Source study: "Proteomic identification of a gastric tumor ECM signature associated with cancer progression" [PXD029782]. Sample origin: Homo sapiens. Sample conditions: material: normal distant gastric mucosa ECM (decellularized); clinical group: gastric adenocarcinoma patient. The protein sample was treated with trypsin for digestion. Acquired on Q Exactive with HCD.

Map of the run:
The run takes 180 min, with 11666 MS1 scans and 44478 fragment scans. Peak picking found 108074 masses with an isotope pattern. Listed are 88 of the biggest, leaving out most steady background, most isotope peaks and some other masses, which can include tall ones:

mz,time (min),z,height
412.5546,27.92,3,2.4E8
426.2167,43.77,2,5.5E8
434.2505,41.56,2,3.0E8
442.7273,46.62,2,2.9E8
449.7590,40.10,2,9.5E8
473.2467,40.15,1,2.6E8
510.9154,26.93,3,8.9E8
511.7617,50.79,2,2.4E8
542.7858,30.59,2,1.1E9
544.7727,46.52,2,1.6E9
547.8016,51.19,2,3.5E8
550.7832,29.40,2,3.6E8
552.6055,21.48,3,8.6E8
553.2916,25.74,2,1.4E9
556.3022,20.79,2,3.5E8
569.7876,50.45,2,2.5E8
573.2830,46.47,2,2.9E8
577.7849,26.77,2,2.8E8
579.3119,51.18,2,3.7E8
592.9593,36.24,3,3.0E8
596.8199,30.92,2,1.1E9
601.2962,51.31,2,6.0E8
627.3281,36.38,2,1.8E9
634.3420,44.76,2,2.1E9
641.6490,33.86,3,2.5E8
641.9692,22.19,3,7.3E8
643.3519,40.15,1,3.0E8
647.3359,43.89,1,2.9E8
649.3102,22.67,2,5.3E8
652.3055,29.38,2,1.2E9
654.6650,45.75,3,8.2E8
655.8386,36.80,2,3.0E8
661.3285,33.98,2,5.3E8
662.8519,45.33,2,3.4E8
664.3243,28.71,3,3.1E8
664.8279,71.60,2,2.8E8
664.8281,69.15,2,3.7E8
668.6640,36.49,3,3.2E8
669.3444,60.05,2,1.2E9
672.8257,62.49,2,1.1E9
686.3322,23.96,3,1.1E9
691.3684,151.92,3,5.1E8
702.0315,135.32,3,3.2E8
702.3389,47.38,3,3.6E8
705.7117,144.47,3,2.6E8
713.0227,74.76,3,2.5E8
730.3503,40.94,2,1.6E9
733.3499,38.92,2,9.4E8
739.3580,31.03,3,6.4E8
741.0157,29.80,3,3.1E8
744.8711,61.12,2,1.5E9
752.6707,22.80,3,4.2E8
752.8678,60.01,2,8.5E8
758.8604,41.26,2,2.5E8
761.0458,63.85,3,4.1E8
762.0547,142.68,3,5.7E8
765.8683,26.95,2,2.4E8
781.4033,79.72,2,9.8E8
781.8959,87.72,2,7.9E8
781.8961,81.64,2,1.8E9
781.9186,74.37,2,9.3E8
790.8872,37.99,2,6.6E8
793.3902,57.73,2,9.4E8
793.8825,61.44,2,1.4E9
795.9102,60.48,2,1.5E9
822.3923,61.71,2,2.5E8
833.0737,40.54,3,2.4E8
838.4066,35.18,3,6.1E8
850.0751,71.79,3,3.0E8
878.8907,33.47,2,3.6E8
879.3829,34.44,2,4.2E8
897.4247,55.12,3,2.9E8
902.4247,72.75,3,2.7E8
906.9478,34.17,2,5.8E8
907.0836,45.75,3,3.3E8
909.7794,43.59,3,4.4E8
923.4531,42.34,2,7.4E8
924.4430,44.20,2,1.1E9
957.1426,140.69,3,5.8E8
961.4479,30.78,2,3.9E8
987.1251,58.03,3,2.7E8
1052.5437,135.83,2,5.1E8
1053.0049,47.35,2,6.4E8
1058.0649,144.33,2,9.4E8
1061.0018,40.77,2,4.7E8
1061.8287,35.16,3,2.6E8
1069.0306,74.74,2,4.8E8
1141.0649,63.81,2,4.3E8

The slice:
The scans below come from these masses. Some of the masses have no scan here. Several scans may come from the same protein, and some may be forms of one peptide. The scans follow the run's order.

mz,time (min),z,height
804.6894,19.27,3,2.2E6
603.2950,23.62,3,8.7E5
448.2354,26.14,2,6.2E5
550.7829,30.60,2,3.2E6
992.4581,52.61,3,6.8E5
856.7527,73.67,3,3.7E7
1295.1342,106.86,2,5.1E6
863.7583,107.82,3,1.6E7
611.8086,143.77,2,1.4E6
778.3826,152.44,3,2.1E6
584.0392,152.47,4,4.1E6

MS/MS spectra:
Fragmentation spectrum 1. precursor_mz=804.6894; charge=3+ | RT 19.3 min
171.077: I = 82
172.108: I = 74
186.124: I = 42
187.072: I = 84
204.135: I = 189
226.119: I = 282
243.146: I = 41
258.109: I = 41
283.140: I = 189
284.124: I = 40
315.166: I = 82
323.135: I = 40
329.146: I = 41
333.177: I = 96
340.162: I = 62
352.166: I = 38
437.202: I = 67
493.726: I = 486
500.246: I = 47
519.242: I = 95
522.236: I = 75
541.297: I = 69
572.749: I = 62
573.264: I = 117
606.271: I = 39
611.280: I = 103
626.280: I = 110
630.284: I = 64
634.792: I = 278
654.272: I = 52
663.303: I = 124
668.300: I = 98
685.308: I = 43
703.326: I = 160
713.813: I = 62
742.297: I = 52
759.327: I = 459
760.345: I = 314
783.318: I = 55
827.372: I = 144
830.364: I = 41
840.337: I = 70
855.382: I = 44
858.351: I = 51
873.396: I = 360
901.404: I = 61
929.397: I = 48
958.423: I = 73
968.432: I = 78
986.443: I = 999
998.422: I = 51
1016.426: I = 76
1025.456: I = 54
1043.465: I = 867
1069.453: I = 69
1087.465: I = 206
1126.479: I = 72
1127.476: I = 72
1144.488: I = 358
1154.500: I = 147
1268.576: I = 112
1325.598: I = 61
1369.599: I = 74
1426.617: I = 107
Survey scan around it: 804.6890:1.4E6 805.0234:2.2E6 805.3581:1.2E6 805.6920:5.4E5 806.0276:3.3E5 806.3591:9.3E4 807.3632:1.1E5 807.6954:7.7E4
Marked peaks: y2 +GK at 204.14, y3 +E at 333.18, y5 +GE at 519.24, y6 +S at 606.27, y7 +P at 703.33, y7²⁺ at 352.17, y8 +G at 760.35, y9 +P[Oxidation] at 873.40, y9²⁺ at 437.20, y10 +P[Oxidation] at 986.44, y10²⁺ at 493.73, y11 +G at 1043.47, y11²⁺ at 522.24, y13 +PQ at 1268.58, y13²⁺ at 634.79, y14 +G at 1325.60, y14²⁺ at 663.30, y18²⁺ at 827.37, b2 +GE at 187.07, b6 at 573.26, b7 +G at 630.28, b8 +E at 759.33, b10 +P[Oxidation]G at 929.40, b11 +S at 1016.43, b12 +A at 1087.47, b13 +G at 1144.49, b13²⁺ at 572.75, b15 +PQ at 1369.60, b15²⁺ at 685.31, b16 +G at 1426.62, b16²⁺ at 713.81, y2-H2O at 186.12, y3-H2O at 315.17, y10-H2O at 968.43, y11-H2O at 1025.46, y12-NH3 at 1154.50, y13-NH3²⁺ at 626.28, b8-NH3 at 742.30, b11-H2O at 998.42, b12-H2O at 1069.45, b13-H2O at 1126.48, a10 at 901.40, int(P[Oxidation]G) at 171.08, int(PQ) at 226.12, int(NK) at 243.15, int(P[Oxidation]GS) at 258.11, int(GPQ) at 283.14, int(GP[Oxidation]P[Oxidation]) at 284.12, int(P[Oxidation]GSA) at 329.15, int(GPQG) at 340.16, b13-H2O iso1 at 1127.48
Proposed peptide: GESGNKGEP[Oxidation]GSAGPQGP[Oxidation]P[Oxidation]GPSGEEGK, probability 75%
Source protein: Collagen alpha-2(I) chain (COL1A2, P08123), if the peptide is right

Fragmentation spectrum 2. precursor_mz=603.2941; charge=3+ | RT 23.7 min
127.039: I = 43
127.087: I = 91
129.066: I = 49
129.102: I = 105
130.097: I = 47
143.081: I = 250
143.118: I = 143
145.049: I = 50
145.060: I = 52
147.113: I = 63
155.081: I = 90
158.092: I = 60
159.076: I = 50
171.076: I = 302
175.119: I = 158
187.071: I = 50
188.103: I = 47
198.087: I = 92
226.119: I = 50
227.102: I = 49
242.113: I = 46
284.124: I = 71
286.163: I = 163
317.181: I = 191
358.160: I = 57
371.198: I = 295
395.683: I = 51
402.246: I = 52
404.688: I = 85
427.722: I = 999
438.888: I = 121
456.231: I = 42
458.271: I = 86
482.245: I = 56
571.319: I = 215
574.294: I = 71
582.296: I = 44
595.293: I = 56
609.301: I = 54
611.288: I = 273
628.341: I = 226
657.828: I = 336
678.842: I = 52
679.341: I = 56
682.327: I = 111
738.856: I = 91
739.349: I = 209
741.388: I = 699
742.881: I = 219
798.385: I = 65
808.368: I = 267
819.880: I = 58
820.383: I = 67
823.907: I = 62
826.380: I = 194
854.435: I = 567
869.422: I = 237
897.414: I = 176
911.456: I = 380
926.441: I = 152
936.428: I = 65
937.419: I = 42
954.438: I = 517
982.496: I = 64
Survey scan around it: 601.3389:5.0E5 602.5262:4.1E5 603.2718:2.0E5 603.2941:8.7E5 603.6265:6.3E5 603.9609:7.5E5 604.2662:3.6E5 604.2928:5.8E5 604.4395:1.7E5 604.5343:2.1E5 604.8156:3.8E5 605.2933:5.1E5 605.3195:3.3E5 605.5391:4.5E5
Marked peaks: y1 +R at 175.12, y4 +P[Oxidation]GL at 458.27, y5 +P[Oxidation] at 571.32, y5²⁺ at 286.16, y6 +G at 628.34, y7 +P[Oxidation] at 741.39, y7²⁺ at 371.20, y8 +P[Oxidation] at 854.44, y8²⁺ at 427.72, y9 +G at 911.46, y9²⁺ at 456.23, y10 +A at 982.50, b5 at 482.25, b6 +E at 611.29, b7 +A at 682.33, b8 +G at 739.35, b9 +S at 826.38, b10 +A at 897.41, b11 +G at 954.44, y1-NH3 at 158.09, b9-H2O at 808.37, b9-H2O²⁺ at 404.69, b11-H2O at 936.43, b11-NH3 at 937.42, a9 at 798.39, a10 at 869.42, a11 at 926.44, int(GP-CO) at 127.09, int(AG) at 129.07, int(GP[Oxidation]-CO) at 143.08, int(GS) at 145.06, int(GP) at 155.08, int(SA) at 159.08, int(GP[Oxidation]) at 171.08, int(GE) at 187.07, int(P[Oxidation]P[Oxidation]) at 227.10, int(AGP[Oxidation]) at 242.11, int(GP[Oxidation]P[Oxidation]) at 284.12
Proposed peptide: RGPNGEAGSAGP[Oxidation]P[Oxidation]GP[Oxidation]P[Oxidation]GLR, probability 75%
Source protein: Collagen alpha-2(I) chain (COL1A2, P08123), if the peptide is right

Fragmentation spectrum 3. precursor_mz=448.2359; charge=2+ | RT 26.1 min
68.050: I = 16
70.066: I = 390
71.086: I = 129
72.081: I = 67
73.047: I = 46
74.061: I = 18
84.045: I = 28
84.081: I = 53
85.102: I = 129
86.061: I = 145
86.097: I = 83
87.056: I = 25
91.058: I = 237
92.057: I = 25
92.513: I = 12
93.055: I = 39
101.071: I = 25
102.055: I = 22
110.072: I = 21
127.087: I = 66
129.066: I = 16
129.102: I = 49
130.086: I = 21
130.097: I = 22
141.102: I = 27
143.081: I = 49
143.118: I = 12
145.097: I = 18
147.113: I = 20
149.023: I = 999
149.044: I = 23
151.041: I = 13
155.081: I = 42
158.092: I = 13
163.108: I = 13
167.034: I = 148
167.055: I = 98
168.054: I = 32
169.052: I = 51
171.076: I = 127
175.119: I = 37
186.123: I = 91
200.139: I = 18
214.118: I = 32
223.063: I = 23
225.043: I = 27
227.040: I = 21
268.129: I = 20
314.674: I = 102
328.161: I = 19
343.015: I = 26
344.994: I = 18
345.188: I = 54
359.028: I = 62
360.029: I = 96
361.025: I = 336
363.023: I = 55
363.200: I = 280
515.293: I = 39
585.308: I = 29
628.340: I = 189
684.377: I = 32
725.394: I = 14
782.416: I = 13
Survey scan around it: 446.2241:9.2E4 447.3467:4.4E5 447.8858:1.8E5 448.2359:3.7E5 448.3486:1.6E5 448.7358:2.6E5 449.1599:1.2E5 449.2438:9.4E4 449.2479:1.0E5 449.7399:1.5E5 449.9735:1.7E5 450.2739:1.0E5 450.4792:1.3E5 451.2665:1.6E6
Marked peaks: -
Proposed peptide: no reliable match

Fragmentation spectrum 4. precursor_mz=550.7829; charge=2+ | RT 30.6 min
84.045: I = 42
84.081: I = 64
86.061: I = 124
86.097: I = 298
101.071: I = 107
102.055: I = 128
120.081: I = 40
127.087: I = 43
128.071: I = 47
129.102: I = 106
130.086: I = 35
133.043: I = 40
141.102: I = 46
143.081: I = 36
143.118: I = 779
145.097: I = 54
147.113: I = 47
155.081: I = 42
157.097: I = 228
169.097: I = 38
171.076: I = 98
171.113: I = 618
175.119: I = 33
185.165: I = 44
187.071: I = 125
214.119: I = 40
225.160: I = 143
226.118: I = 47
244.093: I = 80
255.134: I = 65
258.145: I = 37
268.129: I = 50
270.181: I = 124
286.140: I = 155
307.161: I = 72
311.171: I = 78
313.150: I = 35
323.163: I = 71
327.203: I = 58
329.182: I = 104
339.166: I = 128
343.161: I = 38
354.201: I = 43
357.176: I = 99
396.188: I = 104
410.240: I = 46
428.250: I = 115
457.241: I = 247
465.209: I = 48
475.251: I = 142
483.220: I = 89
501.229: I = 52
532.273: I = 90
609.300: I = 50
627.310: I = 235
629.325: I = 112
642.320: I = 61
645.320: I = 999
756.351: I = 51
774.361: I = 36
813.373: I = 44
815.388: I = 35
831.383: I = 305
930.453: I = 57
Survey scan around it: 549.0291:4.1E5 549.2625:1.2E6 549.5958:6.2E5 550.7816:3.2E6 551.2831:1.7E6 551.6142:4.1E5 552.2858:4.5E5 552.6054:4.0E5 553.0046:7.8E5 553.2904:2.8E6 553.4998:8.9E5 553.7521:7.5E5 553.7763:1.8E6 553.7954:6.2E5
Marked peaks: y1 +K at 147.11, y5 at 475.25, y6 +G at 532.27, y7 +P[Oxidation] at 645.32, y7²⁺ at 323.16, y8 +E at 774.36, y9 +G at 831.38, y10 +V at 930.45, b2 +GL at 171.11, b3 +V at 270.18, b4 +G at 327.20, y1-H2O at 129.10, y1-NH3 at 130.09, y5-H2O at 457.24, y7-H2O at 627.31, y8-H2O at 756.35, y9-H2O at 813.37, a2 at 143.12, int(P[Oxidation]G-CO) at 143.08, int(VG) at 157.10, int(P[Oxidation]G) at 171.08, int(GE) at 187.07, int(VGE-H2O) at 268.13, int(VGE) at 286.14, imm(E-H2O) at 84.05, imm(K-NH3) at 84.08, imm(L/I) at 86.10, imm(E) at 102.06
Proposed peptide: GLVGEP[Oxidation]GP[Oxidation]AGSK, probability 75%
Source protein: Collagen alpha-2(I) chain (COL1A2, P08123), if the peptide is right

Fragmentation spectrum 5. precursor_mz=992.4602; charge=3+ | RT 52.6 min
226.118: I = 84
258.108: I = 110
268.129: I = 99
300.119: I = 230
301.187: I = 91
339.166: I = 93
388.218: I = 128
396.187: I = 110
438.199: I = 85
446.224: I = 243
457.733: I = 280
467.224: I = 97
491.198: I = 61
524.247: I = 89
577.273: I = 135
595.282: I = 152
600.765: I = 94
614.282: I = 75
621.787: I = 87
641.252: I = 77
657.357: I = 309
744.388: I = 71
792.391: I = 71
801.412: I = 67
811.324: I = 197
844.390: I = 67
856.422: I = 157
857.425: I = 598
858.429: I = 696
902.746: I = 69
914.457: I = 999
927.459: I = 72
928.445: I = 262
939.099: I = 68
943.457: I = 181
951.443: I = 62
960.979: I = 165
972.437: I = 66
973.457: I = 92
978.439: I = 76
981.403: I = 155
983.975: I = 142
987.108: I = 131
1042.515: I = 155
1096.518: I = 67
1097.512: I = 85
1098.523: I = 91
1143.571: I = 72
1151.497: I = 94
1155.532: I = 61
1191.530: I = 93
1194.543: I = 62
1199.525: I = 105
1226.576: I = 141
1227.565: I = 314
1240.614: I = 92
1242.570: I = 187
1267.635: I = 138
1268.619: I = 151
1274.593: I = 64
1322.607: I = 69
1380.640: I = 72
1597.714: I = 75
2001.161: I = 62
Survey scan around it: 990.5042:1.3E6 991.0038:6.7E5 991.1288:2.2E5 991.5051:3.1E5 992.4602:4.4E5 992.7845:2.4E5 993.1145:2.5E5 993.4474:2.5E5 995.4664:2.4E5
Marked peaks: y10 at 943.46, y13 +P[Oxidation]GE at 1242.57, y13²⁺ at 621.79, b3 +GPP[Oxidation] at 268.13, b5 +GA at 396.19, b6 +A at 467.22, b7 +G at 524.25, b8 +A at 595.28, b14 at 1194.54, b15 +Q at 1322.61, b8-H2O at 577.27, b11-H2O at 844.39
Proposed peptide: GPP[Oxidation]GAAGAP[Oxidation]GPQGFQGPAGEP[Oxidation]GEP[Oxidation]GQTGP[Oxidation]AGAR, probability 35%
Source protein: Collagen alpha-2(I) chain (COL1A2, P08123), if the peptide is right

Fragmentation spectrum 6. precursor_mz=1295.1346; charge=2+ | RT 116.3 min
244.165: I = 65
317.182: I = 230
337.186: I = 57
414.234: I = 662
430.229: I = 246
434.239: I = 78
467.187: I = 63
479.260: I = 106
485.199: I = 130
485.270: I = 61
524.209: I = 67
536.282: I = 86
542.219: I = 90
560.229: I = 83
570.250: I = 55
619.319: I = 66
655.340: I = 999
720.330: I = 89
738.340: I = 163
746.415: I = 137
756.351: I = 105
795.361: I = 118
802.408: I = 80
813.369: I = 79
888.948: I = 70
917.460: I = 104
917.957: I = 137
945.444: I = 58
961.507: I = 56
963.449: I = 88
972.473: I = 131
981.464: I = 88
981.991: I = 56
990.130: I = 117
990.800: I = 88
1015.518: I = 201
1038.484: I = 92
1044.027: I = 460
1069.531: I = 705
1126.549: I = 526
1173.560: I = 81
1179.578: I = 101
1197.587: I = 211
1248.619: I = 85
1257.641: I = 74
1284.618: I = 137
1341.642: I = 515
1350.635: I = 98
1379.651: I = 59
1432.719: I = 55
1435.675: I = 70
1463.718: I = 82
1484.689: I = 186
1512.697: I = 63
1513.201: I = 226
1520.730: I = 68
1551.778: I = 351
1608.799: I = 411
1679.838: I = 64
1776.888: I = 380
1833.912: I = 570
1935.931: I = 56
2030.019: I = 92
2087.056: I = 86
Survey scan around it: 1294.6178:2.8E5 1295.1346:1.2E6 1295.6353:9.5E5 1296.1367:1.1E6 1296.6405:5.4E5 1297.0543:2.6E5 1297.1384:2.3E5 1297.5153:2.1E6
Marked peaks: y2 +PK at 244.17, y4 +P[Oxidation]G at 414.23, y5 +A at 485.27, y7 +P[Oxidation]G at 655.34, y8 +F at 802.41, y10 +P[Oxidation]G at 972.47, y11 +P at 1069.53, y12 +G at 1126.55, y13 +A at 1197.59, y14 +S at 1284.62, y15 +G at 1341.64, y17 +PI at 1551.78, y18 +G at 1608.80, y19 +A at 1679.84, y20 +P at 1776.89, y20²⁺ at 888.95, y21 +G at 1833.91, y21²⁺ at 917.46, y23 +PV at 2030.02, y23²⁺ at 1015.52, y24 +G at 2087.06, y24²⁺ at 1044.03, b7 at 560.23, b9 +PV at 756.35, b10 +G at 813.37, b12 +PA at 981.46, b13 +G at 1038.48, b15 +PI at 1248.62, b18 +GSA at 1463.72, b19 +G at 1520.73, b6-H2O at 485.20, b7-H2O at 542.22, b9-H2O at 738.34, b10-H2O at 795.36, b12-H2O at 963.45, int(PVGPAG) at 479.26, y21²⁺ iso1 at 917.96
Proposed peptide: GSDGSVGPVGPAGPIGSAGPP[Oxidation]GFP[Oxidation]GAP[Oxidation]GPK, probability 65% / GSDGSVGPVGPAGPIGSAGPP[Oxidation]GFP[Oxidation]GAPGP[Oxidation]K, probability 5%
Source protein: Collagen alpha-2(I) chain (COL1A2, P08123), if the peptide is right

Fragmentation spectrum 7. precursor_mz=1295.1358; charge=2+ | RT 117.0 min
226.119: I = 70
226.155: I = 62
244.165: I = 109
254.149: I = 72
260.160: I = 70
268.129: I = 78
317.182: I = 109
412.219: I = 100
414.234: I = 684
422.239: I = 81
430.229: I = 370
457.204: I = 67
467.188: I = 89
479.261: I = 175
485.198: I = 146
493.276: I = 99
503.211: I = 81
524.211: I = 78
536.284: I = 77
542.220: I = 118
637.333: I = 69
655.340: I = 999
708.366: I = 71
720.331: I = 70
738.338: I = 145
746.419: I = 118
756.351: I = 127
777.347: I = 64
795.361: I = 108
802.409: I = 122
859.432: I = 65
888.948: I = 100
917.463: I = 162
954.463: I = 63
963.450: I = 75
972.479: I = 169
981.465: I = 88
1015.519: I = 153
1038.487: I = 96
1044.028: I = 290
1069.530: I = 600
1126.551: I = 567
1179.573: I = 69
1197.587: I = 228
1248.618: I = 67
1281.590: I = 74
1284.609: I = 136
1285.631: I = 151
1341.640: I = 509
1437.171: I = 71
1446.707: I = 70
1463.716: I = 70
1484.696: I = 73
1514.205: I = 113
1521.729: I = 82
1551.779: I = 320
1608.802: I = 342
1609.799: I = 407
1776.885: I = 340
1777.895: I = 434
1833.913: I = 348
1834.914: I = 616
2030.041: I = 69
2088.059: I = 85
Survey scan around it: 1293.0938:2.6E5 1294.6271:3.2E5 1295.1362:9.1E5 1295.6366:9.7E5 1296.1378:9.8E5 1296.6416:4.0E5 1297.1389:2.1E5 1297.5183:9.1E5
Marked peaks: y2 +P[Oxidation]K at 260.16, y3 +G at 317.18, y4 +P[Oxidation] at 430.23, y7 +PGA at 655.34, y8 +F at 802.41, y9 +G at 859.43, y10 +P[Oxidation] at 972.48, y11 +P at 1069.53, y12 +G at 1126.55, y13 +A at 1197.59, y14 +S at 1284.61, y15 +G at 1341.64, y17 +PI at 1551.78, y18 +G at 1608.80, y20 +PA at 1776.89, y20²⁺ at 888.95, y21 +G at 1833.91, y21²⁺ at 917.46, y23 +PV at 2030.04, y23²⁺ at 1015.52, y24²⁺ +G at 1044.03, b6 at 503.21, b9 +GPV at 756.35, b12 +GPA at 981.47, b13 +G at 1038.49, b15 +PI at 1248.62, b18 +GSA at 1463.72, y4-H2O at 412.22, b6-H2O at 485.20, b7-H2O at 542.22, b9-H2O at 738.34, b10-H2O at 795.36, b12-H2O at 963.45, int(GPA) at 226.12, int(VGP) at 254.15, int(GPP[Oxidation]) at 268.13, int(PVGPA) at 422.24, int(PVGPAG) at 479.26, int(PAGPIG) at 493.28, y18 iso1 at 1609.80, y20 iso1 at 1777.90, y21 iso1 at 1834.91
Proposed peptide: GSDGSVGPVGPAGPIGSAGPP[Oxidation]GFPGAP[Oxidation]GP[Oxidation]K, probability 40% / GSDGSVGPVGPAGPIGSAGPP[Oxidation]GFP[Oxidation]GAP[Oxidation]GPK, probability 30%
Source protein: Collagen alpha-2(I) chain (COL1A2, P08123), if the peptide is right

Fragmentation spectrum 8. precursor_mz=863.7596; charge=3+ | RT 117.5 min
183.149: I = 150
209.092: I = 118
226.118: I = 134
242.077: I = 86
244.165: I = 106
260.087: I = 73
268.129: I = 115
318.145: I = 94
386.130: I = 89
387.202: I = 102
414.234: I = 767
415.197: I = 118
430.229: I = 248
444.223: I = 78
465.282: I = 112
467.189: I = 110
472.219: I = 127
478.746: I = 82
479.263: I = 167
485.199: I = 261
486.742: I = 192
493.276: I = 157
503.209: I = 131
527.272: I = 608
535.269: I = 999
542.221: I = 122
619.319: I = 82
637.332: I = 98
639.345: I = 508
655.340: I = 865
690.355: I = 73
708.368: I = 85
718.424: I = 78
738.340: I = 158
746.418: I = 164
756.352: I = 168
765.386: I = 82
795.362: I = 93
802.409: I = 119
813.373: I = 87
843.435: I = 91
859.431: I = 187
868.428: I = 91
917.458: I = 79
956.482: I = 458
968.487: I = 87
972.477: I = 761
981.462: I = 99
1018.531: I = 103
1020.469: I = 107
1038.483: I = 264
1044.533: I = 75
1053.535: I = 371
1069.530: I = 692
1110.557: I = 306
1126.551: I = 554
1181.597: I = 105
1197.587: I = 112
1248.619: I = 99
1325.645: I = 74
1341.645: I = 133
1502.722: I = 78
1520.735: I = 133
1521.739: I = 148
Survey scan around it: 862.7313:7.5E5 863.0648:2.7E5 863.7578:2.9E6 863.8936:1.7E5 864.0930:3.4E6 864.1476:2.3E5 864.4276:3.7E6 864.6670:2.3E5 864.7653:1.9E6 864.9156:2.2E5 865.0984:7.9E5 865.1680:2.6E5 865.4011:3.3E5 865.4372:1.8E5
Marked peaks: y2 +PK at 244.17, y4 +P[Oxidation]G at 414.23, y7 +P[Oxidation]GA at 655.34, y8 +F at 802.41, y9 +G at 859.43, y10 +P[Oxidation] at 972.48, y10²⁺ at 486.74, y11 +P at 1069.53, y11²⁺ at 535.27, y12 +G at 1126.55, y13 +A at 1197.59, y15 +GS at 1341.65, y21²⁺ at 917.46, b3 +GSD at 260.09, b6 +GSV at 503.21, b9 +GPV at 756.35, b10 +G at 813.37, b12 +PA at 981.46, b13 +G at 1038.48, b15 +PI at 1248.62, b19 at 1520.74, b3-H2O at 242.08, b5-H2O at 386.13, b6-H2O at 485.20, b7-H2O at 542.22, b9-H2O at 738.34, b10-H2O at 795.36, b13-H2O at 1020.47, b19-H2O at 1502.72, int(GPA) at 226.12, int(GPP[Oxidation]) at 268.13, int(P[Oxidation]GF) at 318.15, int(PP[Oxidation]GF) at 415.20, int(PVGPAG) at 479.26, int(PAGPIG) at 493.28, b19 iso1 at 1521.74
Proposed peptide: GSDGSVGPVGPAGPIGSAGPP[Oxidation]GFP[Oxidation]GAP[Oxidation]GPK, probability 70%
Source protein: Collagen alpha-2(I) chain (COL1A2, P08123), if the peptide is right

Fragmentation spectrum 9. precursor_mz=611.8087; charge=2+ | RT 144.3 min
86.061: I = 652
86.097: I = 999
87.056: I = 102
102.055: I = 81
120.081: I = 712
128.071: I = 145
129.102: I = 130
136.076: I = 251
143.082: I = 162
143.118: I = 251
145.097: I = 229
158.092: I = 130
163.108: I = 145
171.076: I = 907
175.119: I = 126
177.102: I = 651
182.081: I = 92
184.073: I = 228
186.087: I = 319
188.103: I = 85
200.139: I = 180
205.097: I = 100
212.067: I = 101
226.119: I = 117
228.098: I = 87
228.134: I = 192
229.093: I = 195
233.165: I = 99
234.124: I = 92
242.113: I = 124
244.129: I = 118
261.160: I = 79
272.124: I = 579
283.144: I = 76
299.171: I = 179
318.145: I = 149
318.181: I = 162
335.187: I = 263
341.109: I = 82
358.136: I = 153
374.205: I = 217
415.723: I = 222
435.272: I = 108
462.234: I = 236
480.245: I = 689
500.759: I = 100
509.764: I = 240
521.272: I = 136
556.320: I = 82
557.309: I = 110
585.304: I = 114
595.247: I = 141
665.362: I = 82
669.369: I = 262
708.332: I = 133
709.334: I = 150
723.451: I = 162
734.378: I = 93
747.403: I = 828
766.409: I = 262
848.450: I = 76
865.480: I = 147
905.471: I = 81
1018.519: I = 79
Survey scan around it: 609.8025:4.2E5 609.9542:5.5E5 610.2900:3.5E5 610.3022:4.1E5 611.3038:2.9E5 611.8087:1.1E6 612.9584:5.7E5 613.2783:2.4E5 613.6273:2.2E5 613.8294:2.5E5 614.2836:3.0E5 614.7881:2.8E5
Marked peaks: y7 at 747.40, y7²⁺ at 374.21, y8 +T at 848.45, y9 +G at 905.47, y10 +P[Oxidation] at 1018.52, y10²⁺ at 509.76, b2 +GF at 205.10, b3 +P[Oxidation] at 318.15, y1-H2O at 129.10, y8-H2O²⁺ at 415.72, y10-H2O²⁺ at 500.76, a2 at 177.10, int(P[Oxidation]GT) at 272.12, imm(L/I) at 86.10, imm(F) at 120.08
Proposed peptide: GFP[Oxidation]GTP[Oxidation]GLP[Oxidation]GFK, probability 40%
Source protein: Collagen alpha-2(I) chain (COL1A2, P08123), if the peptide is right

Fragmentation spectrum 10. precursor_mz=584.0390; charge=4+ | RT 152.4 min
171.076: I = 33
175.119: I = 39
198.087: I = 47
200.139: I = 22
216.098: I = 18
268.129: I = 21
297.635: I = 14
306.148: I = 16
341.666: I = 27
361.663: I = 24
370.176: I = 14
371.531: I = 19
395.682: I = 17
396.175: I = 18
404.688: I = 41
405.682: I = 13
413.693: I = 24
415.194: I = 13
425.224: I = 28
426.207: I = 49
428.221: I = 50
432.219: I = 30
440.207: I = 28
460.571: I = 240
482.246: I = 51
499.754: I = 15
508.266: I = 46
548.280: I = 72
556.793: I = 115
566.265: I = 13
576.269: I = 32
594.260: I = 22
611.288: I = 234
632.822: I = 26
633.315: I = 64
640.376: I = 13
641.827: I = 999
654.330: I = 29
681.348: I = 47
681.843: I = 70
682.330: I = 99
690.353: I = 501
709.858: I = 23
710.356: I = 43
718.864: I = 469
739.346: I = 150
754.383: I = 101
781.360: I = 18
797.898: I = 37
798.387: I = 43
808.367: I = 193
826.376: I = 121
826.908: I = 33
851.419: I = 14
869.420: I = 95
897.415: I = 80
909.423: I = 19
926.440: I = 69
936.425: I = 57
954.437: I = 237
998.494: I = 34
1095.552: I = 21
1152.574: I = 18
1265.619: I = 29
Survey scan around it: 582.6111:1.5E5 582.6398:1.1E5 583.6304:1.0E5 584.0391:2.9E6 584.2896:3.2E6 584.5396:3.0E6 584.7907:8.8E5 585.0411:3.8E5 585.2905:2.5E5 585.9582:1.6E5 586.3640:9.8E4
Marked peaks: y1 +R at 175.12, y4 +P[Oxidation]GS at 432.22, y6 +GS at 576.27, y10²⁺ at 508.27, y11²⁺ +P at 556.79, y11³⁺ at 371.53, y13²⁺ +P[Oxidation]G at 641.83, y13³⁺ at 428.22, y14²⁺ +P at 690.35, y14³⁺ at 460.57, y15²⁺ +G at 718.86, y16²⁺ +A at 754.38, y17²⁺ +S at 797.90, b4 at 425.22, b5 +G at 482.25, b6 +E at 611.29, b6²⁺ at 306.15, b7 +A at 682.33, b7²⁺ at 341.67, b8 +G at 739.35, b8²⁺ at 370.18, b9 +S at 826.38, b9²⁺ at 413.69, b10 +A at 897.42, b11 +G at 954.44, y4-NH3 at 415.19, y10-NH3 at 998.49, y10-NH3²⁺ at 499.75, y11-NH3 at 1095.55, y11-NH3²⁺ at 548.28, y12-NH3 at 1152.57, y13-NH3 at 1265.62, y13-H2O²⁺ at 632.82, y13-NH3²⁺ at 633.32, y14-H2O²⁺ at 681.35, y14-NH3²⁺ at 681.84, y15-H2O²⁺ at 709.86, y15-NH3²⁺ at 710.36, b6-NH3 at 594.26, b6-NH3²⁺ at 297.64, b8-NH3²⁺ at 361.66, b9-H2O at 808.37, b9-H2O²⁺ at 404.69, b10-H2O²⁺ at 440.21, b11-H2O at 936.43, a7 at 654.33, a9 at 798.39, a10 at 869.42, a11 at 926.44, int(P[Oxidation]G) at 171.08, int(AGS-H2O) at 198.09, int(AGS) at 216.10, int(GPP[Oxidation]) at 268.13
Proposed peptide: RGPNGEAGSAGPP[Oxidation]GPP[Oxidation]GLRGSP[Oxidation]GSR, probability 75%
Source protein: Collagen alpha-2(I) chain (COL1A2, P08123), if the peptide is right

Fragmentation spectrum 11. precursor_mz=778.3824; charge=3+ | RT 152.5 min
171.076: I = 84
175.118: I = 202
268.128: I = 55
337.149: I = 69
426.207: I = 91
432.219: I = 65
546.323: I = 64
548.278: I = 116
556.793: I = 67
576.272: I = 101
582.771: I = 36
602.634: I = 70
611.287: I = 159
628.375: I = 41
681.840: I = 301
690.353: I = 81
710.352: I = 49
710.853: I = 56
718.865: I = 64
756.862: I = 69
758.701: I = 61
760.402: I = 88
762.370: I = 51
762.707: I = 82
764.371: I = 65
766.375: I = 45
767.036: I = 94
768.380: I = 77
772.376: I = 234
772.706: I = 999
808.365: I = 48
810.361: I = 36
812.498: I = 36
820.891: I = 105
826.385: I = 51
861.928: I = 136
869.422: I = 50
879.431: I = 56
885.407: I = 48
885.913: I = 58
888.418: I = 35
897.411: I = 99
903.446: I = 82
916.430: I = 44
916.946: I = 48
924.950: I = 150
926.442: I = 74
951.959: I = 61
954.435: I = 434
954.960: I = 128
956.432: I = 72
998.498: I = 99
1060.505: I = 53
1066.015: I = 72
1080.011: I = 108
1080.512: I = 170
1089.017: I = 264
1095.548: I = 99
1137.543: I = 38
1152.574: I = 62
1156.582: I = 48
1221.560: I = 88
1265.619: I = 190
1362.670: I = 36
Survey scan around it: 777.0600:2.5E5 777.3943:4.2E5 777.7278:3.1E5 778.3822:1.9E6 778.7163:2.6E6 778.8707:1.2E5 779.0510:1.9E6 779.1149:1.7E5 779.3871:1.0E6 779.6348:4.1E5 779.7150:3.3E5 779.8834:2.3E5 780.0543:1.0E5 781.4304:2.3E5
Marked peaks: y1 +R at 175.12, y4 +P[Oxidation]GS at 432.22, y6 +GS at 576.27, y11²⁺ at 556.79, y14²⁺ +PP[Oxidation]G at 690.35, y15²⁺ +G at 718.87, y19²⁺ at 861.93, y20²⁺ +E at 926.44, y21²⁺ +G at 954.96, y23²⁺ +PN at 1060.51, y24²⁺ +G at 1089.02, b6 at 611.29, b9 +AGS at 826.39, b10 +A at 897.41, b11 +G at 954.44, b13²⁺ +PP[Oxidation] at 582.77, b14 +G at 1221.56, b19²⁺ at 879.43, b24²⁺ at 1080.01, y10-NH3 at 998.50, y11-NH3 at 1095.55, y11-NH3²⁺ at 548.28, y12-NH3 at 1152.57, y13-NH3 at 1265.62, y14-NH3 at 1362.67, y14-NH3²⁺ at 681.84, y15-NH3²⁺ at 710.35, y24-NH3²⁺ at 1080.51, b9-H2O at 808.37, a10 at 869.42, p-H2O³⁺ at 772.38, p-NH3³⁺ at 772.71, int(P[Oxidation]G) at 171.08, int(GPP[Oxidation]) at 268.13, y15-NH3²⁺ iso1 at 710.85
Proposed peptide: RGPNGEAGSAGPP[Oxidation]GPP[Oxidation]GLRGSP[Oxidation]GSR, probability 75%
Source protein: Collagen alpha-2(I) chain (COL1A2, P08123), if the peptide is right

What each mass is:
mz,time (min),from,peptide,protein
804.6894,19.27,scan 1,GESGNKGEP[Oxidation]GSAGPQGP[Oxidation]P[Oxidation]GPSGEEGK (uncertain),"COL1A2, if the peptide is right"
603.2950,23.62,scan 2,RGPNGEAGSAGP[Oxidation]P[Oxidation]GP[Oxidation]P[Oxidation]GLR (uncertain),"COL1A2, if the peptide is right"
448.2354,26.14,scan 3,unassigned,-
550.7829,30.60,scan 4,GLVGEP[Oxidation]GP[Oxidation]AGSK (uncertain),"COL1A2, if the peptide is right"
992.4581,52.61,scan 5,GPP[Oxidation]GAAGAP[Oxidation]GPQGFQGPAGEP[Oxidation]GEP[Oxidation]GQTGP[Oxidation]AGAR (only a guess),"COL1A2, if the peptide is right"
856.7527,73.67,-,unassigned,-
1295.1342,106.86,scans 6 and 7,GSDGSVGPVGPAGPIGSAGPP[Oxidation]GFP[Oxidation]GAP[Oxidation]GPK (uncertain),"COL1A2, if the peptide is right"
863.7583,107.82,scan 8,GSDGSVGPVGPAGPIGSAGPP[Oxidation]GFP[Oxidation]GAP[Oxidation]GPK (uncertain),"COL1A2, if the peptide is right"
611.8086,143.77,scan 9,GFP[Oxidation]GTP[Oxidation]GLP[Oxidation]GFK (only a guess),"COL1A2, if the peptide is right"
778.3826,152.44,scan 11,RGPNGEAGSAGPP[Oxidation]GPP[Oxidation]GLRGSP[Oxidation]GSR (uncertain),"COL1A2, if the peptide is right"
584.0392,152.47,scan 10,RGPNGEAGSAGPP[Oxidation]GPP[Oxidation]GLRGSP[Oxidation]GSR (uncertain),"COL1A2, if the peptide is right"